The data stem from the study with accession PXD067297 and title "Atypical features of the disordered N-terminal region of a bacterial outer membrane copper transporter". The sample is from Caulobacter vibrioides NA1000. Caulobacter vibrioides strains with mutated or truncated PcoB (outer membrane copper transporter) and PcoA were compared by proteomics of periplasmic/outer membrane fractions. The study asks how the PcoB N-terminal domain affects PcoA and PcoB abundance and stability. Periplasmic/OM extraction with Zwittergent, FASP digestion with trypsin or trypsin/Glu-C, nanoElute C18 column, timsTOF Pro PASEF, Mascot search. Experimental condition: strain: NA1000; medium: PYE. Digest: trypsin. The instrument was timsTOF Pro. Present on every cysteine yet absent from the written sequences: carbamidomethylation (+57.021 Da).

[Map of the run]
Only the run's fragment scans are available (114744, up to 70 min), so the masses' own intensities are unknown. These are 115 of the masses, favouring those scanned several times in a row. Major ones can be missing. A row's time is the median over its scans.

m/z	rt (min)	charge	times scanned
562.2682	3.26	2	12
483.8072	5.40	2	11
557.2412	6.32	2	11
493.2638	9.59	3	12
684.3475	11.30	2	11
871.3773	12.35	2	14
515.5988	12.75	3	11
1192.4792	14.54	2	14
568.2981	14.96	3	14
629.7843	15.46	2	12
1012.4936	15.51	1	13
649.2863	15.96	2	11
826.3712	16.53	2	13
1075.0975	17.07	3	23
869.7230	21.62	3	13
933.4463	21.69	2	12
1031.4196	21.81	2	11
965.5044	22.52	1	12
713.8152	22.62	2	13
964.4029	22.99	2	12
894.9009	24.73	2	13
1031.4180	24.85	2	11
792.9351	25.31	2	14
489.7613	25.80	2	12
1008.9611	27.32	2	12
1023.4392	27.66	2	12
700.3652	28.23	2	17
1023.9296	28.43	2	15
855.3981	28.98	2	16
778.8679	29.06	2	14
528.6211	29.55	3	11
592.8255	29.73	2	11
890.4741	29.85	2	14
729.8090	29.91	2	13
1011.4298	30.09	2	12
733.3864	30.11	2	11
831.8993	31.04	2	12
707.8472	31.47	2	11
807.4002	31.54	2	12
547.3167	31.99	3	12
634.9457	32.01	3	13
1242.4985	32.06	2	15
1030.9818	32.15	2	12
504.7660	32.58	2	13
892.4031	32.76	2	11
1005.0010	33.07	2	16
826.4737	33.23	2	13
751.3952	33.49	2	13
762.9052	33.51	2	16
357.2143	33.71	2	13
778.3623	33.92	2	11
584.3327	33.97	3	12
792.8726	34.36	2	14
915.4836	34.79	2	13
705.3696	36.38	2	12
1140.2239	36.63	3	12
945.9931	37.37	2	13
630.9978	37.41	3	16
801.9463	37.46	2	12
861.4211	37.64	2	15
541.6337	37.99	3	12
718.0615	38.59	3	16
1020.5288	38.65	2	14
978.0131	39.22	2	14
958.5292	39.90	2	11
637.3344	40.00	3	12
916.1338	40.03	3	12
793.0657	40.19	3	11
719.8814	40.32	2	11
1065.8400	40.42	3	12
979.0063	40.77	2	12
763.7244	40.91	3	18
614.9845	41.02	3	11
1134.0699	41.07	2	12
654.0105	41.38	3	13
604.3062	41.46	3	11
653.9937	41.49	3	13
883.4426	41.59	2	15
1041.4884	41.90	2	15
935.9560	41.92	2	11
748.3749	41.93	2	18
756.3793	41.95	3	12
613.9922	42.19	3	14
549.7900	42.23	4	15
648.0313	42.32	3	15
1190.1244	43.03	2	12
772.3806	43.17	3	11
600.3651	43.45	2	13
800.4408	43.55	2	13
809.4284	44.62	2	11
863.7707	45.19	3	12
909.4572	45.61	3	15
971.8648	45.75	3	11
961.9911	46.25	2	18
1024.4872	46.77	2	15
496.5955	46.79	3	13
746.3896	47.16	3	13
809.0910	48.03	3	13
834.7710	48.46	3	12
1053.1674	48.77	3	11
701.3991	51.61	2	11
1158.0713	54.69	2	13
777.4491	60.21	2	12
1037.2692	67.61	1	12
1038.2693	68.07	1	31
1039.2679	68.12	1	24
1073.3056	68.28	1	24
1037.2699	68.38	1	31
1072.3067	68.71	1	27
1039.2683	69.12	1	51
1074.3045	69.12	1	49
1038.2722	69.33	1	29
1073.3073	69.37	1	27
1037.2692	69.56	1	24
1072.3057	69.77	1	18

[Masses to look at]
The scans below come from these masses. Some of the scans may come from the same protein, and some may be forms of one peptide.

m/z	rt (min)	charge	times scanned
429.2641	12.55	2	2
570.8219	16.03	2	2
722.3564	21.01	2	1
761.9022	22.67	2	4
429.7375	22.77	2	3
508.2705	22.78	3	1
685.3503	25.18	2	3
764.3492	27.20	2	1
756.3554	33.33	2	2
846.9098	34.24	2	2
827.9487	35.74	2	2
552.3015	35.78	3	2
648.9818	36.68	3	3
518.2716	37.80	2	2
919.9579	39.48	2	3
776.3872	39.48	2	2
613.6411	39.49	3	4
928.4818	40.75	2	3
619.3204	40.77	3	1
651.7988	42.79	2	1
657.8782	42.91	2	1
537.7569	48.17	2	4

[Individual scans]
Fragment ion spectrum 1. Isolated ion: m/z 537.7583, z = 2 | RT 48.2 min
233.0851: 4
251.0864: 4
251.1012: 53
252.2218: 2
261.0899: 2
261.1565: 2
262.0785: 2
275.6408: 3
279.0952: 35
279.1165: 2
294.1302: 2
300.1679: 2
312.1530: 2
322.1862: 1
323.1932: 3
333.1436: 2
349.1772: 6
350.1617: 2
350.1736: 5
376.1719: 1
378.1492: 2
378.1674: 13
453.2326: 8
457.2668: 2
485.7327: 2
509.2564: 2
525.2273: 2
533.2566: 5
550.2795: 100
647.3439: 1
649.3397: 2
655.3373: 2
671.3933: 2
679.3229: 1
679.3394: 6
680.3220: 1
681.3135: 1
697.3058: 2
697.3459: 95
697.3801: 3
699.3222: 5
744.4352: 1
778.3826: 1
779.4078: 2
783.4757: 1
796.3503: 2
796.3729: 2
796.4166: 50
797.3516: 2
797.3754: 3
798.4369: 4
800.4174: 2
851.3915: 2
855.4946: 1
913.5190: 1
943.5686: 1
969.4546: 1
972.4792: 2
Proposed sequence: DYVFPMFR
Match confidence: very strong
Source protein: Argininosuccinate synthase (argG, B8GXL9)
Matched peaks: 251.1012 a2, 261.0899 b2-H2O, 275.6408 y4 2+, 279.0952 b2, 279.1165 internal-MF, 322.1862 y2, 349.1772 y5 2+, 350.1736 a3, 378.1674 b3, 453.2326 y3, 525.2273 b4, 533.2566 y4-NH3, 550.2795 y4, 680.3220 y5-NH3, 697.3459 y5, 796.4166 y6

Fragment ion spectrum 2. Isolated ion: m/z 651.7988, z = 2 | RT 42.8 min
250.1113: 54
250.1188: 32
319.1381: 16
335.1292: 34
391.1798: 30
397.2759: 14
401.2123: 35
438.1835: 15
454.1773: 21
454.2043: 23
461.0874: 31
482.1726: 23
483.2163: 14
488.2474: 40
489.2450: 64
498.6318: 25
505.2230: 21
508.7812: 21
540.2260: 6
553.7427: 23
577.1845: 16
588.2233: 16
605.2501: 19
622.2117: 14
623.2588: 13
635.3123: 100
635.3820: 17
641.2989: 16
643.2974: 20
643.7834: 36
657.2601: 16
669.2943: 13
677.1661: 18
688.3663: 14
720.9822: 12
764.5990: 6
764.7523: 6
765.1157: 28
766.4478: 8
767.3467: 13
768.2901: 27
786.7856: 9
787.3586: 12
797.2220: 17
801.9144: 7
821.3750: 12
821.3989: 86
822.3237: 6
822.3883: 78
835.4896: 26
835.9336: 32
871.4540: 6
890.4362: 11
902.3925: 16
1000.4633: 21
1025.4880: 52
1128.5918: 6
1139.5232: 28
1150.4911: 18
Proposed sequence: YNGFWFSPER
Match confidence: very strong
Source protein: Argininosuccinate synthase (argG, B8GXL9)
Matched peaks: 250.1188 a2, 319.1381 internal-NGF, 335.1292 b3, 401.2123 y3, 488.2474 y4, 505.2230 internal-NGFW, 635.3123 y5, 643.2974 parent-NH3 2+, 821.3989 y6, 902.3925 b7, 1025.4880 y8, 1139.5232 y9

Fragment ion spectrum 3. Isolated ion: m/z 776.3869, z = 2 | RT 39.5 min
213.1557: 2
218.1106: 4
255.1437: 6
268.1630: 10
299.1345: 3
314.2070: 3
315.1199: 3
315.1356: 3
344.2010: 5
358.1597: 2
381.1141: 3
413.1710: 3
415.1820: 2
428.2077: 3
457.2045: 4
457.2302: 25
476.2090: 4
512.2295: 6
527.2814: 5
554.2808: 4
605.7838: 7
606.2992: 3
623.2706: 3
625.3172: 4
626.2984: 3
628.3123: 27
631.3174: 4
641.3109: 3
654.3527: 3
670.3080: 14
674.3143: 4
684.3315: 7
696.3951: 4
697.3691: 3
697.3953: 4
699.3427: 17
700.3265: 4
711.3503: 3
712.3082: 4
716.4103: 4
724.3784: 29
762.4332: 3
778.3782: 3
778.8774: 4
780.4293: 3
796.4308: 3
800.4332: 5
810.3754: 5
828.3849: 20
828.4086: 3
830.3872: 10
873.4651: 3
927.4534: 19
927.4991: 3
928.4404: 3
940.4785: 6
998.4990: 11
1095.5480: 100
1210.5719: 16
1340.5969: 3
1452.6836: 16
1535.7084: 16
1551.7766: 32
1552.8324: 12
Proposed sequence: VLEDPAVEAPEFVH
Match confidence: very strong
Source protein: Argininosuccinate synthase (argG, B8GXL9)
Matched peaks: 213.1557 b2, 255.1437 y2, 268.1630 internal-PAV, 314.2070 a3, 358.1597 internal-LED, 457.2302 b4, 554.2808 b5, 605.7838 y11 2+, 625.3172 b6, 628.3123 y5, 670.3080 y12 2+, 699.3427 y6, 724.3784 b7, 810.3754 y7-H2O, 828.3849 y7, 927.4534 y8, 998.4990 y9, 1095.5480 y10, 1210.5719 y11, 1452.6836 y13

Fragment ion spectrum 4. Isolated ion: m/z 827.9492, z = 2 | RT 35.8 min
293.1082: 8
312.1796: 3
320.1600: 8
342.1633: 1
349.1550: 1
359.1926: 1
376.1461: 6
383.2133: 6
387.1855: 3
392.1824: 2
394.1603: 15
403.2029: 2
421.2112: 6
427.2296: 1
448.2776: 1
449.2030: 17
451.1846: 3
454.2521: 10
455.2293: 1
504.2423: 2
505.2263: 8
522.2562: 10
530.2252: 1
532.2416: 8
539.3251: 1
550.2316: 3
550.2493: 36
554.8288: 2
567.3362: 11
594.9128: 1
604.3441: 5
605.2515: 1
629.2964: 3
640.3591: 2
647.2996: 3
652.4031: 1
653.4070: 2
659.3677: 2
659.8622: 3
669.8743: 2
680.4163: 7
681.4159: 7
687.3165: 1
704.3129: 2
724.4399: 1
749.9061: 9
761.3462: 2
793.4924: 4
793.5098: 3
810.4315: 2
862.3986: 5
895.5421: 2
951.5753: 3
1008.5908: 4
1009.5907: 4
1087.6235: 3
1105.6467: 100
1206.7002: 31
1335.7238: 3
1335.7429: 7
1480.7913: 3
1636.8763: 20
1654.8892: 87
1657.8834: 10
Proposed sequence: GVYETPGGTILLAAHR
Match confidence: very strong
Source protein: Argininosuccinate synthase (argG, B8GXL9)
Matched peaks: 312.1796 y2, 320.1600 b3, 383.2133 y3, 392.1824 internal-VYE, 394.1603 internal-YET, 421.2112 a4, 449.2030 b4, 454.2521 y4, 522.2562 a5, 532.2416 b5-H2O, 550.2493 b5, 567.3362 y5, 629.2964 b6-H2O, 647.2996 b6, 659.3677 y13-H2O 2+, 659.8622 y13-NH3 2+, 680.4163 y6, 704.3129 b7, 749.9061 y14 2+, 761.3462 b8, 793.5098 y7, 862.3986 b9, 951.5753 y9, 1008.5908 y10, 1009.5907 y10 isotope, 1087.6235 y11-H2O, 1105.6467 y11, 1206.7002 y12, 1335.7429 y13, 1480.7913 b15, 1654.8892 parent

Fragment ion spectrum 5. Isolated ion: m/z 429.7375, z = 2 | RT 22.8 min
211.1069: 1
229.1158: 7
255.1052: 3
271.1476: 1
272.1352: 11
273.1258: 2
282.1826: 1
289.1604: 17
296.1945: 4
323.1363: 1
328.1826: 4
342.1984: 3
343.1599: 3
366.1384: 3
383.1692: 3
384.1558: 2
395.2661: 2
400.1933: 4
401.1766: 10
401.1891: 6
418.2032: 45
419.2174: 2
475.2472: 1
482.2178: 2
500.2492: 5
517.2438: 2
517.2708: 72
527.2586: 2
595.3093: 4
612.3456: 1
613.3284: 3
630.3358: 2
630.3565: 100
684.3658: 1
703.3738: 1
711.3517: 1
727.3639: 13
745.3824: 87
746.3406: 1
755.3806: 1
Proposed sequence: LDLVENR
Match confidence: very strong
Source protein: Argininosuccinate synthase (argG, B8GXL9)
Matched peaks: 211.1069 b2-H2O, 229.1158 b2, 272.1352 y2-NH3, 289.1604 y2, 342.1984 b3, 343.1599 internal-VEN, 400.1933 y3-H2O, 401.1766 y3-NH3, 418.2032 y3, 500.2492 y4-NH3, 517.2708 y4, 612.3456 y5-H2O, 613.3284 y5-NH3, 630.3565 y5, 727.3639 y6-H2O, 745.3824 y6

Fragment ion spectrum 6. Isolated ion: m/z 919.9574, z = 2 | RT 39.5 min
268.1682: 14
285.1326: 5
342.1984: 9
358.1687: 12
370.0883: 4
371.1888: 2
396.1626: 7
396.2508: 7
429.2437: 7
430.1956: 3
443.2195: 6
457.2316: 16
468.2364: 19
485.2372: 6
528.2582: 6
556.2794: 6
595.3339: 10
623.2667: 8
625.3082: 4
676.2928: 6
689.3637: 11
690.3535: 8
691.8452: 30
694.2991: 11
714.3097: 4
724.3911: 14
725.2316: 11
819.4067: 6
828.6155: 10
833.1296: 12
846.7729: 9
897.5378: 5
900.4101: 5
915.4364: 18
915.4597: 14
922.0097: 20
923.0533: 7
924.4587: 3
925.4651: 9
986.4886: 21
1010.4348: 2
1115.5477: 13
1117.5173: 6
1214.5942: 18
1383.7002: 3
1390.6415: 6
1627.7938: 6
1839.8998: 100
Relative to scan 3, this peptide measures about 287.14 Da heavier. Recurring here: that scan's b4, b6 and b7. Moved by the same mass: scan 3's y5 to 915.4597 (y7 here), y6 to 986.4886 (y8 here), y7 to 1115.5477 (y9 here), y8 to 1214.5942 (y10 here).
Proposed sequence: VLEDPAVEAPEFVHMR
Match confidence: very strong
Source protein: Argininosuccinate synthase (argG, B8GXL9)
Matched peaks: 268.1682 internal-PAV, 342.1984 b3, 443.2195 y3, 457.2316 b4, 485.2372 y8-NH3 2+, 625.3082 b6, 689.3637 y5, 691.8452 y12 2+, 724.3911 b7, 915.4597 y7, 924.4587 b9, 986.4886 y8, 1115.5477 y9, 1214.5942 y10

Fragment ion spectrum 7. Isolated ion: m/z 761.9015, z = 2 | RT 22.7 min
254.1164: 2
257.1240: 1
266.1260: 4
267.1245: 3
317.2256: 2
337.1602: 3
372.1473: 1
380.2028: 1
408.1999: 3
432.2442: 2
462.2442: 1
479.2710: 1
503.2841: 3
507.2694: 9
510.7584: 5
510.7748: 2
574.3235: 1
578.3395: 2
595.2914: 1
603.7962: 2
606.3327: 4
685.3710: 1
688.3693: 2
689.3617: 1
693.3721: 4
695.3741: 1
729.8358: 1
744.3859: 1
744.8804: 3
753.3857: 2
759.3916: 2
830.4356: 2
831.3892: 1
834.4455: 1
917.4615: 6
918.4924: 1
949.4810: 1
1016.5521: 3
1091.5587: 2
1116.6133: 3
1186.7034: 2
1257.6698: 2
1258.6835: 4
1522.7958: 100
Proposed sequence: HQAAVVSAANAADLGK
Match confidence: very strong
Source protein: SWIM zinc finger family protein (CCNA_03596, A0A0H3CC00)
Matched peaks: 257.1240 internal-AAN, 266.1260 b2, 337.1602 b3, 380.2028 y8 2+, 408.1999 b4, 432.2442 y4, 479.2710 a5, 503.2841 y5, 507.2694 b5, 510.7584 b11 2+, 574.3235 y6, 578.3395 a6, 595.2914 b13-NH3 2+, 603.7962 b13 2+, 606.3327 b6, 688.3693 y7, 693.3721 b7, 753.3857 parent-NH3 2+, 759.3916 y8, 830.4356 y9, 917.4615 y10, 949.4810 b10, 1016.5521 y11, 1091.5587 b12, 1257.6698 y14, 1522.7958 parent

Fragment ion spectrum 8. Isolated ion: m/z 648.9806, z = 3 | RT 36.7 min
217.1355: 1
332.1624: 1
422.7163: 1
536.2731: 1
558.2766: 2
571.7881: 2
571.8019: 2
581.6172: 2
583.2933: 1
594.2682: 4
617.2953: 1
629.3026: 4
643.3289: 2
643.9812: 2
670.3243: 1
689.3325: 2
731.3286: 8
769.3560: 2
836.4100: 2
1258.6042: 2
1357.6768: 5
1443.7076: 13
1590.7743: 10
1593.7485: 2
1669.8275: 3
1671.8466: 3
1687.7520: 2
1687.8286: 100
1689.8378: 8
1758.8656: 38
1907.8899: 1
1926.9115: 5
Proposed sequence: GEAPFSVDANLLHSSSEGK
Match confidence: very strong
Source protein: Argininosuccinate synthase (argG, B8GXL9)
Matched peaks: 332.1624 internal-PFS, 422.7163 y8 2+, 536.2731 y10 2+, 571.7881 y11 2+, 594.2682 y6, 617.2953 internal-PFSVDA, 629.3026 y12 2+, 670.3243 b7-H2O, 731.3286 y7, 1443.7076 y14, 1590.7743 y15, 1669.8275 y16-H2O, 1687.8286 y16, 1758.8656 y17

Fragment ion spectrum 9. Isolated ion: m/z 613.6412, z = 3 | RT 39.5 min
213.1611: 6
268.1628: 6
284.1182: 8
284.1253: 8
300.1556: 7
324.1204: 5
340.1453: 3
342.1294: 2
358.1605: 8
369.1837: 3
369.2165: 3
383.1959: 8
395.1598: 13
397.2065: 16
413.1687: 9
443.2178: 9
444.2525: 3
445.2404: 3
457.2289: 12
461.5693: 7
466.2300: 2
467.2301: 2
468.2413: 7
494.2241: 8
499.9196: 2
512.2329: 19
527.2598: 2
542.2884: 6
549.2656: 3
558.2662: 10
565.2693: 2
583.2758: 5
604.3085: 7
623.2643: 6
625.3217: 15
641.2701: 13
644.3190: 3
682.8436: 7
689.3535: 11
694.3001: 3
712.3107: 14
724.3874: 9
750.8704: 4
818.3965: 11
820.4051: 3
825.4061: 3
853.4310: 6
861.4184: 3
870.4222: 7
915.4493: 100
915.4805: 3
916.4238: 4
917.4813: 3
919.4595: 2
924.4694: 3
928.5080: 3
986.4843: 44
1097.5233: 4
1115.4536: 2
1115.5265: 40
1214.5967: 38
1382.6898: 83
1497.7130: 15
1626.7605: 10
The same neutral mass as scan 6, in a different charge state and at about the same time. Recurring here: that scan's b7, b9, y3, y5, y7, y8, y9 and y10.
Proposed sequence: VLEDPAVEAPEFVHMR
Match confidence: very strong
Source protein: Argininosuccinate synthase (argG, B8GXL9)
Matched peaks: 213.1611 b2, 268.1628 internal-PAV, 284.1253 internal-DPA, 300.1556 internal-AVE, 324.1204 internal-EDP-H2O, 342.1294 internal-EDP, 358.1605 internal-LED, 397.2065 internal-PAVE, 413.1687 internal-EDPA, 443.2178 y3, 457.2289 b4, 468.2413 internal-PAVEA, 542.2884 y4, 549.2656 y9-H2O 2+, 558.2662 y9 2+, 625.3217 b6, 682.8436 y12-H2O 2+, 689.3535 y5, 724.3874 b7, 818.3965 y6, 853.4310 b8, 861.4184 y15-H2O 2+, 870.4222 y15 2+, 915.4493 y7, 924.4694 b9, 986.4843 y8, 1097.5233 y9-H2O, 1115.5265 y9, 1214.5967 y10, 1382.6898 y12, 1497.7130 y13, 1626.7605 y14

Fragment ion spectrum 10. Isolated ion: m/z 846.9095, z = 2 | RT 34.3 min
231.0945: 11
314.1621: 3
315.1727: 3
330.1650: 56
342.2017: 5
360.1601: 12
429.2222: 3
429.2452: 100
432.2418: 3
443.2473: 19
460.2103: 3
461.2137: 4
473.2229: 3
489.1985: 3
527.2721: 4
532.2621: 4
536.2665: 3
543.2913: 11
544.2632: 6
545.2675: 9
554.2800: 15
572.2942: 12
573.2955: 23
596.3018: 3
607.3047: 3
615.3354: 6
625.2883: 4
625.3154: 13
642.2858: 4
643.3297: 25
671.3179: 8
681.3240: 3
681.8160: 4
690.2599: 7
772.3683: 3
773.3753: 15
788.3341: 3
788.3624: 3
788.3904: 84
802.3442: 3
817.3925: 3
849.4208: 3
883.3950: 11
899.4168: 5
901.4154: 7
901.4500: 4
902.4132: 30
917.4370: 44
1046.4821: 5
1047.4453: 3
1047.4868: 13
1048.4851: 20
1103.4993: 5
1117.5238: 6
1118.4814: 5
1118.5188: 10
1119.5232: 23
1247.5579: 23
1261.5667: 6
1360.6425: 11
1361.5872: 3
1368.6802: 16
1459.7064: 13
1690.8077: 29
Proposed sequence: unidentified

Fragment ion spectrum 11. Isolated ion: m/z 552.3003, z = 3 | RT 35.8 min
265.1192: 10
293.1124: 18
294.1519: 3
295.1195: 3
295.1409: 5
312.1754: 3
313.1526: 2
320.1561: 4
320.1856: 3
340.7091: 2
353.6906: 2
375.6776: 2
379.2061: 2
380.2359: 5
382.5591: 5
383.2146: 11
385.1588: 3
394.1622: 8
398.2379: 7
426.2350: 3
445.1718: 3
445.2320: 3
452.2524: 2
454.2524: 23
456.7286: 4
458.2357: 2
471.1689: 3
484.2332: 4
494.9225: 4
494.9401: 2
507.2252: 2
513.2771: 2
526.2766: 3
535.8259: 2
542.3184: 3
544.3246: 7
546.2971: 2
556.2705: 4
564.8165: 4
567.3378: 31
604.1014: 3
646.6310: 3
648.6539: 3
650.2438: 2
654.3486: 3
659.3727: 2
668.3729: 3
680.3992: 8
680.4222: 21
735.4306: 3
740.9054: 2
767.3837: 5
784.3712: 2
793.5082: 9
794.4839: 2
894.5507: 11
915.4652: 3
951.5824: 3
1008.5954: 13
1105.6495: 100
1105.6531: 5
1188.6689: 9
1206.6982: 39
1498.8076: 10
The same neutral mass as scan 4, in a different charge state and at about the same time. The peaks in common include scan 4's y4, y5, y6, y7, y9, y10, y11 and y12.
Proposed sequence: GVYETPGGTILLAAHR
Match confidence: very strong
Source protein: Argininosuccinate synthase (argG, B8GXL9)
Matched peaks: 265.1192 internal-YE-CO, 293.1124 internal-YE, 312.1754 y2, 313.1526 internal-TPGG, 320.1561 b3, 340.7091 y6 2+, 383.2146 y3, 394.1622 internal-YET, 426.2350 internal-PGGTI, 454.2524 y4, 544.3246 y11-H2O 2+, 546.2971 parent-H2O 3+, 567.3378 y5, 659.3727 y13-H2O 2+, 668.3729 y13 2+, 680.4222 y6, 740.9054 b15 2+, 793.5082 y7, 894.5507 y8, 951.5824 y9, 1008.5954 y10, 1105.6495 y11, 1188.6689 y12-H2O, 1206.6982 y12, 1498.8076 y14

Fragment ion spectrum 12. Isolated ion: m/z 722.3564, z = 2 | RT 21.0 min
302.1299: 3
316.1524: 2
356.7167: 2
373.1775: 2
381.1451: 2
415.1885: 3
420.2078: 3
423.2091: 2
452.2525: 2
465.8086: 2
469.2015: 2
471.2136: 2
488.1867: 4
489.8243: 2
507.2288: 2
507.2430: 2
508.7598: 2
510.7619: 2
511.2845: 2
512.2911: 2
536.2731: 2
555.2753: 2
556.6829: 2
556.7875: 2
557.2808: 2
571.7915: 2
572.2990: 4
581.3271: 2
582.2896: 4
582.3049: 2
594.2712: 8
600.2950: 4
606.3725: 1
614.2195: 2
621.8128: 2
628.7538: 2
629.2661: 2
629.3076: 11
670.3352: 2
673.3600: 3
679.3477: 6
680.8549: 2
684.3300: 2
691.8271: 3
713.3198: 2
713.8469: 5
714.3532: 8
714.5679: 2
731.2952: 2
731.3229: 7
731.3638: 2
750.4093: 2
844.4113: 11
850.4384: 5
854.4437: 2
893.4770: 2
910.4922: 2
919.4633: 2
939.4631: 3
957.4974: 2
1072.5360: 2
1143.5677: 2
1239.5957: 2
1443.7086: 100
Compared with scan 8, this peptide measures about 501.22 Da lighter. Shared peaks include scan 8's y6, y7, y10 2+, y11 2+ and y12 2+.
Proposed sequence: SVDANLLHSSSEGK
Match confidence: very strong
Source protein: Argininosuccinate synthase (argG, B8GXL9)
Matched peaks: 302.1299 b3, 316.1524 y3-NH3, 420.2078 y4, 469.2015 b5-H2O, 507.2430 y5, 536.2731 y10 2+, 571.7915 y11 2+, 572.2990 a6, 582.2896 b6-H2O, 594.2712 y6, 600.2950 b6, 629.3076 y12 2+, 713.3198 y7-H2O, 713.8469 parent-NH3 2+, 714.3532 parent-NH3 2+ isotope, 731.3229 y7, 844.4113 y8, 850.4384 b8, 919.4633 b9-H2O, 957.4974 y9, 1239.5957 y12-H2O, 1443.7086 parent

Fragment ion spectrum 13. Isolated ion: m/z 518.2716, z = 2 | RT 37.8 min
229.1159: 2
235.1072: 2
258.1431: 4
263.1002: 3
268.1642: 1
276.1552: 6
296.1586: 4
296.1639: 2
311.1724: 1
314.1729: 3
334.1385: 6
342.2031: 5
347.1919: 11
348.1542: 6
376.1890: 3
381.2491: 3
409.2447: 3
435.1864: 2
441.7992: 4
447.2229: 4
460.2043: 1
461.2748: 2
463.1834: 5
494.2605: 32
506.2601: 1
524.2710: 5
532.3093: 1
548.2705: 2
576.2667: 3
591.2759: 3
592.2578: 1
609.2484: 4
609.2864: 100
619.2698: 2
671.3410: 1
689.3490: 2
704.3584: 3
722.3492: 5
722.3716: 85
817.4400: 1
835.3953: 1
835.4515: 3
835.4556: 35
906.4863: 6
Proposed sequence: EALLDFAEK
Match confidence: very strong
Source protein: Argininosuccinate synthase (argG, B8GXL9)
Matched peaks: 229.1159 internal-LD, 235.1072 internal-DF-CO, 258.1431 y2-H2O, 263.1002 internal-DF, 276.1552 y2, 296.1586 b3-H2O, 314.1729 b3, 334.1385 internal-DFA, 342.2031 internal-LLD, 347.1919 y3, 348.1542 internal-FAE, 376.1890 internal-LDF, 409.2447 b4-H2O, 447.2229 internal-LDFA, 463.1834 internal-DFAE, 494.2605 y4, 524.2710 b5-H2O, 591.2759 y5-H2O, 592.2578 y5-NH3, 609.2864 y5, 671.3410 b6-H2O, 689.3490 b6, 704.3584 y6-H2O, 722.3716 y6, 817.4400 y7-H2O, 835.4556 y7, 906.4863 y8

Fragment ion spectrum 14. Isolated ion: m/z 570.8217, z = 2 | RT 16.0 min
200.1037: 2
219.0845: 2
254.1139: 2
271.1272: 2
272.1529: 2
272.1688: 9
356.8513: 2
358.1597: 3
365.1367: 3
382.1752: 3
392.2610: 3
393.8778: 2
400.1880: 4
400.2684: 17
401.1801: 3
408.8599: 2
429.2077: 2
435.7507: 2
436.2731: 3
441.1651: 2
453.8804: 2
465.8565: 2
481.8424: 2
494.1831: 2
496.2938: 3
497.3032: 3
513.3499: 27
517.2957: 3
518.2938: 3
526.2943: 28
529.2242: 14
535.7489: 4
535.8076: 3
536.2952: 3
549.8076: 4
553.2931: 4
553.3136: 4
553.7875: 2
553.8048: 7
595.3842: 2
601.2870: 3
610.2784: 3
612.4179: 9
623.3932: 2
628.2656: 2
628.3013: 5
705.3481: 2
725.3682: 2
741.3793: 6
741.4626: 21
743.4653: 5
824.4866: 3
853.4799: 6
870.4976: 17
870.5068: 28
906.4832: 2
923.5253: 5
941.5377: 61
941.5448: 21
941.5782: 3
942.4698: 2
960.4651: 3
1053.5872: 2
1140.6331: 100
Proposed sequence: AQAEEVLKPR
Match confidence: very strong
Source protein: GGDEF/EAL phosphodiesterase PdeA (pdeA, A0A0H3CDG5)
Matched peaks: 200.1037 b2, 254.1139 b3-NH3, 272.1688 y2, 358.1597 internal-EEV, 382.1752 b4-H2O, 400.1880 b4, 400.2684 y3, 435.7507 y7 2+, 513.3499 y4, 526.2943 y9-H2O 2+, 529.2242 b5, 595.3842 y5-NH3, 610.2784 b6-H2O, 612.4179 y5, 628.3013 b6, 741.3793 b7, 741.4626 y6, 853.4799 y7-NH3, 870.5068 y7, 923.5253 y8-H2O, 941.5448 y8, 1140.6331 parent

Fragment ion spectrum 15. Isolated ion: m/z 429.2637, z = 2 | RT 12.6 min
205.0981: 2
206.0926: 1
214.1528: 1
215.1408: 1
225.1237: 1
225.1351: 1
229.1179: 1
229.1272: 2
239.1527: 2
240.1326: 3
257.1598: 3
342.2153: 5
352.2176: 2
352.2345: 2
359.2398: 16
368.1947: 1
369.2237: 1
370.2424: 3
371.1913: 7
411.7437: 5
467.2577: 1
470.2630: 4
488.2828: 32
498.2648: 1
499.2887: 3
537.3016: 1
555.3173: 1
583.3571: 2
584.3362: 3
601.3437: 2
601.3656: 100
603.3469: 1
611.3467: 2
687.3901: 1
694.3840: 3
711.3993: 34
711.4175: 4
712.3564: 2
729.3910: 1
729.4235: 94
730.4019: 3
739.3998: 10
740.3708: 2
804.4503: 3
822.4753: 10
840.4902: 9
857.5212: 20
Proposed sequence: KQIEIAR
Match confidence: very strong
Source protein: Argininosuccinate synthase (argG, B8GXL9)
Matched peaks: 229.1272 y2-NH3, 239.1527 b2-H2O, 240.1326 b2-NH3, 257.1598 b2, 342.2153 y3-NH3, 352.2345 b3-H2O, 359.2398 y3, 370.2424 b3, 371.1913 internal-QIE, 488.2828 y4, 499.2887 b4, 583.3571 y5-H2O, 584.3362 y5-NH3, 601.3656 y5, 711.4175 y6-H2O, 729.4235 y6, 857.5212 parent

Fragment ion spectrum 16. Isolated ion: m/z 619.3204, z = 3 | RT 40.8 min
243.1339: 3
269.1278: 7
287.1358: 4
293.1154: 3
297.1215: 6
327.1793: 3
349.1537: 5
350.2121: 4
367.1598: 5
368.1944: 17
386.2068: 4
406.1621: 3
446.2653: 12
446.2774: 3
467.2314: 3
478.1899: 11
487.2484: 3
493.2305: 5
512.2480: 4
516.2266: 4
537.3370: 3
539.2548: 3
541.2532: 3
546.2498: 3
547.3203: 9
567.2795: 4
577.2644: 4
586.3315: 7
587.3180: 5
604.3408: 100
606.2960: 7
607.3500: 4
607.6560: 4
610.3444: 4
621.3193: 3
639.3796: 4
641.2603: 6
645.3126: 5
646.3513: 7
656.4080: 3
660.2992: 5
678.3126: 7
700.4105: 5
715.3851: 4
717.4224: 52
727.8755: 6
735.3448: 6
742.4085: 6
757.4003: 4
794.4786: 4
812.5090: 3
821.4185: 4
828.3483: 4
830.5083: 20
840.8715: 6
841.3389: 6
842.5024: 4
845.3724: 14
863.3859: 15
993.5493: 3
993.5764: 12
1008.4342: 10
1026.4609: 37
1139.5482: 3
Proposed sequence: ANTVYEGQYLLGTSIAR
Match confidence: very strong
Source protein: Argininosuccinate synthase (argG, B8GXL9)
Matched peaks: 269.1278 b3-H2O, 287.1358 b3, 293.1154 internal-YE, 349.1537 internal-GQY, 350.2121 y7-H2O 2+, 368.1944 b4-H2O, 386.2068 b4, 446.2774 y4, 493.2305 internal-TVYE, 547.3203 y5, 586.3315 y6-H2O, 587.3180 y6-NH3, 604.3408 y6, 660.2992 b6-H2O, 678.3126 b6, 700.4105 y7-NH3, 717.4224 y7, 735.3448 b7, 812.5090 y8-H2O, 830.5083 y8, 845.3724 b8-H2O, 863.3859 b8, 993.5764 y9, 1008.4342 b9-H2O, 1026.4609 b9, 1139.5482 b10

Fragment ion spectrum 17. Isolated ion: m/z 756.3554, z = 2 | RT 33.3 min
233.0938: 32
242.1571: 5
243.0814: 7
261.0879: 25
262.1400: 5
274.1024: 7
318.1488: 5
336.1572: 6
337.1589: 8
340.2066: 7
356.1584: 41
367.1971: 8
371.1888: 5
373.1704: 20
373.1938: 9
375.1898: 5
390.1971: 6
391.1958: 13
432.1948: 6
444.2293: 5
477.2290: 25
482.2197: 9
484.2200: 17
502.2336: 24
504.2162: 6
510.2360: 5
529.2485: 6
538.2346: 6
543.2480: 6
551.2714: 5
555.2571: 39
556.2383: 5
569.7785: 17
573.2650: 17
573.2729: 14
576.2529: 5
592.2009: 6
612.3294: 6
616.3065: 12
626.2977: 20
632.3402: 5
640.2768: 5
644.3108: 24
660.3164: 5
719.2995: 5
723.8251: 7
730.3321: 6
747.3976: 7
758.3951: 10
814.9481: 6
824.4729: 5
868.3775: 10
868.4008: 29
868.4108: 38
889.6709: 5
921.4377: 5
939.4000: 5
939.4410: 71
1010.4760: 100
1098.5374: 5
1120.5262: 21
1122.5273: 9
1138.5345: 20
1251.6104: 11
Proposed sequence: EMLQAAIDYSQDK
Match confidence: very strong
Source protein: Argininosuccinate synthase (argG, B8GXL9)
Matched peaks: 233.0938 a2, 243.0814 b2-H2O, 261.0879 b2, 262.1400 y2, 356.1584 b3-H2O, 371.1888 internal-AAID, 373.1704 y3-NH3, 390.1971 y3, 444.2293 internal-MLQA, 477.2290 y4, 484.2200 b4-H2O, 502.2336 b4, 555.2571 b5-H2O, 556.2383 b5-NH3, 569.7785 y10 2+, 573.2729 b5, 626.2977 b6-H2O, 644.3108 b6, 868.4008 y7, 921.4377 y8-H2O, 939.4410 y8, 1010.4760 y9, 1120.5262 y10-H2O, 1122.5273 b10, 1138.5345 y10, 1251.6104 y11

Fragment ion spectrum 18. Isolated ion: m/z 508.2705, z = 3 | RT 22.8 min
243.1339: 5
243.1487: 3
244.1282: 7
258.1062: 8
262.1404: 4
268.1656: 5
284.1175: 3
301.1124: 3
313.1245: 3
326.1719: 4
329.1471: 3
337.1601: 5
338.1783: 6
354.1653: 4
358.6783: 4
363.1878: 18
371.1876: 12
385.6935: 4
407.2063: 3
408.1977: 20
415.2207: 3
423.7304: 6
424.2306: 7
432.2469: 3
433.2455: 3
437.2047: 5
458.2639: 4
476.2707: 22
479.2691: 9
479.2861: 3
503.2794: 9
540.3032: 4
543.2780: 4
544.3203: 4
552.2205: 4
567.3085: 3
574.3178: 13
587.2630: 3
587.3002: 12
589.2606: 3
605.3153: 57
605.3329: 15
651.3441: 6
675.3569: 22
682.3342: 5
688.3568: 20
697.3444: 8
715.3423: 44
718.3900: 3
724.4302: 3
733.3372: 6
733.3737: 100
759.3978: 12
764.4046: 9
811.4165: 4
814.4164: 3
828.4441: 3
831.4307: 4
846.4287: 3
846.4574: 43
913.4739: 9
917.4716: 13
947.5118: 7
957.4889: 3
Same neutral mass as scan 7, at another charge and at about the same time. Recurring here: scan 7's b3, b4, y4, y5, y6, y7, y8 and y10.
Proposed sequence: HQAAVVSAANAADLGK
Match confidence: very strong
Source protein: SWIM zinc finger family protein (CCNA_03596, A0A0H3CC00)
Matched peaks: 258.1062 internal-AAD, 337.1601 b3, 338.1783 b7-H2O 2+, 407.2063 y9-NH3 2+, 408.1977 b4, 415.2207 y4-NH3, 432.2469 y4, 503.2794 y5, 574.3178 y6, 675.3569 b7-H2O, 688.3568 y7, 759.3978 y8, 764.4046 b8, 917.4716 y10

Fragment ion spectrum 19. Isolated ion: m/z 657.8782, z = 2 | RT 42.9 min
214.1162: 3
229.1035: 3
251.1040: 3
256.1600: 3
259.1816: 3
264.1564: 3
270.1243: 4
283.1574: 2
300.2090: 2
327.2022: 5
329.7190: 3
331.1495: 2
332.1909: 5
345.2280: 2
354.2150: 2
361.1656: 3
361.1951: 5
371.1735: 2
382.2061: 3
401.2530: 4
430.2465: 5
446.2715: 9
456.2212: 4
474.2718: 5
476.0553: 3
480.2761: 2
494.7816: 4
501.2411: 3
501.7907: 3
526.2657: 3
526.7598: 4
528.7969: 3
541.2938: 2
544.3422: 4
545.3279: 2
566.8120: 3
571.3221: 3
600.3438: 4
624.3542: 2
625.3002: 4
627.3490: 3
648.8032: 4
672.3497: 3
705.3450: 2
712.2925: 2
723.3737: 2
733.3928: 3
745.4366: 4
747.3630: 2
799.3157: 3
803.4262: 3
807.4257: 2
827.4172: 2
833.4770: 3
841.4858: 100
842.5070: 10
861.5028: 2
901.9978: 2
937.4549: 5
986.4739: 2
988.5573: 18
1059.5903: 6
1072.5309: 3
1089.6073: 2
Proposed sequence: LAAAFPAQSILGR
Match confidence: strong
Source protein: GGDEF/EAL phosphodiesterase PdeA (pdeA, A0A0H3CDG5)
Matched peaks: 214.1162 internal-AAA, 327.2022 b4, 345.2280 y3, 474.2718 b5, 494.7816 y9 2+, 571.3221 b6, 624.3542 b7-H2O, 841.4858 y8, 988.5573 y9, 1059.5903 y10

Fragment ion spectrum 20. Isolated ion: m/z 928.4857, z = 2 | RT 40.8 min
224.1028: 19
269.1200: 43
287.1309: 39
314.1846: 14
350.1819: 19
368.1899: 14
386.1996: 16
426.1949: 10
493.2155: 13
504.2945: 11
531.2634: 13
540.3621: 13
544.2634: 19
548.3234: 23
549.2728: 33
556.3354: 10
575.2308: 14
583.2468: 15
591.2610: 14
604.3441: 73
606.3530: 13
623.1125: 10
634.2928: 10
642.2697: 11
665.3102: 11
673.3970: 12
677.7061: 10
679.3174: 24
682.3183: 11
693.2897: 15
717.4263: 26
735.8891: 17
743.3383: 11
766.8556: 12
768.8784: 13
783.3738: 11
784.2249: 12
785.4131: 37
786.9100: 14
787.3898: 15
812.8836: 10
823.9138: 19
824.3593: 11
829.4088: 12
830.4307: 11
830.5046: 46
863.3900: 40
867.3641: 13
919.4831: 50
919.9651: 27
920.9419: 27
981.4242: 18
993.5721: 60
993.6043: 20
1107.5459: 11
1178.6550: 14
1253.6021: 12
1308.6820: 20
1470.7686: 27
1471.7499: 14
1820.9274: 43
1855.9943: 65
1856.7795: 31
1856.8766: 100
The same neutral mass as scan 16, in a different charge state and at about the same time. Recurring here: scan 16's b3, b4, b8, y6, y7, y8 and y9.
Proposed sequence: ANTVYEGQYLLGTSIAR
Match confidence: very strong
Source protein: Argininosuccinate synthase (argG, B8GXL9)
Matched peaks: 269.1200 b3-H2O, 287.1309 b3, 368.1899 b4-H2O, 386.1996 b4, 531.2634 b5-H2O, 549.2728 b5, 604.3441 y6, 717.4263 y7, 735.8891 y13 2+, 785.4131 y14 2+, 830.5046 y8, 863.3900 b8, 919.4831 parent-H2O 2+, 919.9651 parent-NH3 2+, 993.5721 y9, 1178.6550 y11, 1470.7686 y13

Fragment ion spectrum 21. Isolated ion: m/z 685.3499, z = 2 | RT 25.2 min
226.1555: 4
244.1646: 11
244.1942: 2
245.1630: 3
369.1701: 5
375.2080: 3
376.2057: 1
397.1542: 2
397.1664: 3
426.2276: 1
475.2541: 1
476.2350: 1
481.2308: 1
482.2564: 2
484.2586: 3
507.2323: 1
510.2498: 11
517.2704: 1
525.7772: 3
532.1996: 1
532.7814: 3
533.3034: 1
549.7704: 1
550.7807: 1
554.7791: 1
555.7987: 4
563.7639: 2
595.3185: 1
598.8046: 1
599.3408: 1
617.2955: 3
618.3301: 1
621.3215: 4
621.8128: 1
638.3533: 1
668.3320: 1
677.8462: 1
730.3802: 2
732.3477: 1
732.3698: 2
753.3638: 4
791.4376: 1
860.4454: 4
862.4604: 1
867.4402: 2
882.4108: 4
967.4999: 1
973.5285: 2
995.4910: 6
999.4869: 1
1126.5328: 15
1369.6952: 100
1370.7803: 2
Proposed sequence: GAMHLKDELMPK
Match confidence: very strong
Source protein: Argininosuccinate synthase (argG, B8GXL9)
Matched peaks: 226.1555 y2-H2O, 244.1646 y2, 369.1701 a4, 375.2080 y3, 397.1664 b4, 482.2564 a5, 510.2498 b5, 555.7987 y9 2+, 563.7639 b10 2+, 621.3215 y10 2+, 638.3533 b6, 732.3698 y6, 753.3638 b7, 860.4454 y7, 882.4108 b8, 967.4999 a9, 973.5285 y8, 995.4910 b9, 1126.5328 b10, 1369.6952 parent

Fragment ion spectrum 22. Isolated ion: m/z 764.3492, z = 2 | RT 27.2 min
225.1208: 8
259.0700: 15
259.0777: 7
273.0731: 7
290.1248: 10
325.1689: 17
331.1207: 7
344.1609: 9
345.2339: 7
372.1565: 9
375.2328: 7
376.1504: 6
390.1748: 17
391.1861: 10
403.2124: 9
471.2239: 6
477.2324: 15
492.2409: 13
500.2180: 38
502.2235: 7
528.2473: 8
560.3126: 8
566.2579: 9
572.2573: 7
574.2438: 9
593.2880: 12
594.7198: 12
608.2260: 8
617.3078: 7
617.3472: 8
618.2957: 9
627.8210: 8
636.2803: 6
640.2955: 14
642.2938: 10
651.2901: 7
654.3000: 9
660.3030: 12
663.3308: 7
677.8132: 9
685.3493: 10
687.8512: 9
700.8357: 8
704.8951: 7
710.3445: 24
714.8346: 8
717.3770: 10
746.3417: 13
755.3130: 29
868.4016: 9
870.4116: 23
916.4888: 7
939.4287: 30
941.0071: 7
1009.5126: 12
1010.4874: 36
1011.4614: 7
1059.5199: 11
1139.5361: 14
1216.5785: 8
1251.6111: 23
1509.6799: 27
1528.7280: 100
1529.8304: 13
Relative to scan 17, the neutral mass is about 15.99 Da heavier. Recurring here: scan 17's y4, y7, y8, y9 and y11. Moved by the same mass: scan 17's b6 to 660.3030.
Proposed sequence: EM[Oxidation]LQAAIDYSQDK
Match confidence: very strong
Source protein: Argininosuccinate synthase (argG, B8GXL9)
Matched peaks: 259.0777 b2-H2O, 372.1565 b3-H2O, 390.1748 b3, 477.2324 y4, 500.2180 b4-H2O, 617.3078 y11-H2O 2+, 640.2955 y5, 642.2938 b6-H2O, 660.3030 b6, 755.3130 y6, 868.4016 y7, 870.4116 b8-H2O, 939.4287 y8, 1010.4874 y9, 1251.6111 y11

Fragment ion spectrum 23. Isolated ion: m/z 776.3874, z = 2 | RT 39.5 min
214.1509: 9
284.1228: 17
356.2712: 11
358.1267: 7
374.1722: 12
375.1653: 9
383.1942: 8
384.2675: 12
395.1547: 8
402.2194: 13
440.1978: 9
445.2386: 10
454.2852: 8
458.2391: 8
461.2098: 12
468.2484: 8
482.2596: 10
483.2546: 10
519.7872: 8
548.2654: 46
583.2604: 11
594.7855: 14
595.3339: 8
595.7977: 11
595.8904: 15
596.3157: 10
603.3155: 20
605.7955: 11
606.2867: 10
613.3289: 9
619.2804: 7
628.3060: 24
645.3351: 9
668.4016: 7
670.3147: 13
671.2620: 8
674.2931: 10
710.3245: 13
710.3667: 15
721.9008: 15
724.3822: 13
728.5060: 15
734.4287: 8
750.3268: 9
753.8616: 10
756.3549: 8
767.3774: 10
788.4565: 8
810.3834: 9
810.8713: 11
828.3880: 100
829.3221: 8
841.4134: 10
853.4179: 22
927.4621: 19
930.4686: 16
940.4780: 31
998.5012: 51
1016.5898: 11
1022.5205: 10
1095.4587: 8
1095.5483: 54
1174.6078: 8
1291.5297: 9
Same precursor as scan 3 and at about the same time. Shared peaks include that scan's b7, y5, y7, y8, y9, y10, y11 2+ and y12 2+.
Proposed sequence: VLEDPAVEAPEFVH
Match confidence: very strong
Source protein: Argininosuccinate synthase (argG, B8GXL9)
Matched peaks: 284.1228 internal-DPA, 374.1722 internal-PEF, 383.1942 internal-DPAV, 402.2194 y3, 468.2484 internal-PAVEA, 605.7955 y11 2+, 628.3060 y5, 670.3147 y12 2+, 724.3822 b7, 767.3774 parent-H2O 2+, 810.3834 y7-H2O, 828.3880 y7, 853.4179 b8, 927.4621 y8, 998.5012 y9, 1095.5483 y10

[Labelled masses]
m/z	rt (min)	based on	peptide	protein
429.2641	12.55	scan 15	KQIEIAR	argG
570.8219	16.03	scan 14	AQAEEVLKPR	pdeA
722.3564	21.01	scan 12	SVDANLLHSSSEGK	argG
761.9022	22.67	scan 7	HQAAVVSAANAADLGK	SWIM zinc finger family protein (A0A0H3CC00)
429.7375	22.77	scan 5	LDLVENR	argG
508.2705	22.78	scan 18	HQAAVVSAANAADLGK	SWIM zinc finger family protein (A0A0H3CC00)
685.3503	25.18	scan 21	GAMHLKDELMPK	argG
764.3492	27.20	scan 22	EM[Oxidation]LQAAIDYSQDK	argG
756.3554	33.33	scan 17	EMLQAAIDYSQDK	argG
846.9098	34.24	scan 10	not assigned	-
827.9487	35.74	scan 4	GVYETPGGTILLAAHR	argG
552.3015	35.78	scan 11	GVYETPGGTILLAAHR	argG
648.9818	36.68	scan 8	GEAPFSVDANLLHSSSEGK	argG
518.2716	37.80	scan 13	EALLDFAEK	argG
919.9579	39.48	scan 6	VLEDPAVEAPEFVHMR	argG
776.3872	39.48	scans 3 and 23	VLEDPAVEAPEFVH	argG
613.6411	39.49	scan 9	VLEDPAVEAPEFVHMR	argG
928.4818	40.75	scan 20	ANTVYEGQYLLGTSIAR	argG
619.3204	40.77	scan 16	ANTVYEGQYLLGTSIAR	argG
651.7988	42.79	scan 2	YNGFWFSPER	argG
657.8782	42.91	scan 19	LAAAFPAQSILGR	pdeA
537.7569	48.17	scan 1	DYVFPMFR	argG

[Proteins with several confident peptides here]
- Scans 1, 2, 3, 4, 5, 6, 8, 9, 11, 12, 13, 15, 16, 17, 20, 21, 22 and 23: 13 peptides of Argininosuccinate synthase (argG, B8GXL9). These scans cover residues 76-100, 106-112, 159-167, 178-212, 264-270, 278-293, 303-314 and 320-342 of its 408 residues.
- Scans 14 and 19: 2 peptides of GGDEF/EAL phosphodiesterase PdeA (pdeA, A0A0H3CDG5). These scans cover residues 70-79 and 184-196 of its 555 residues.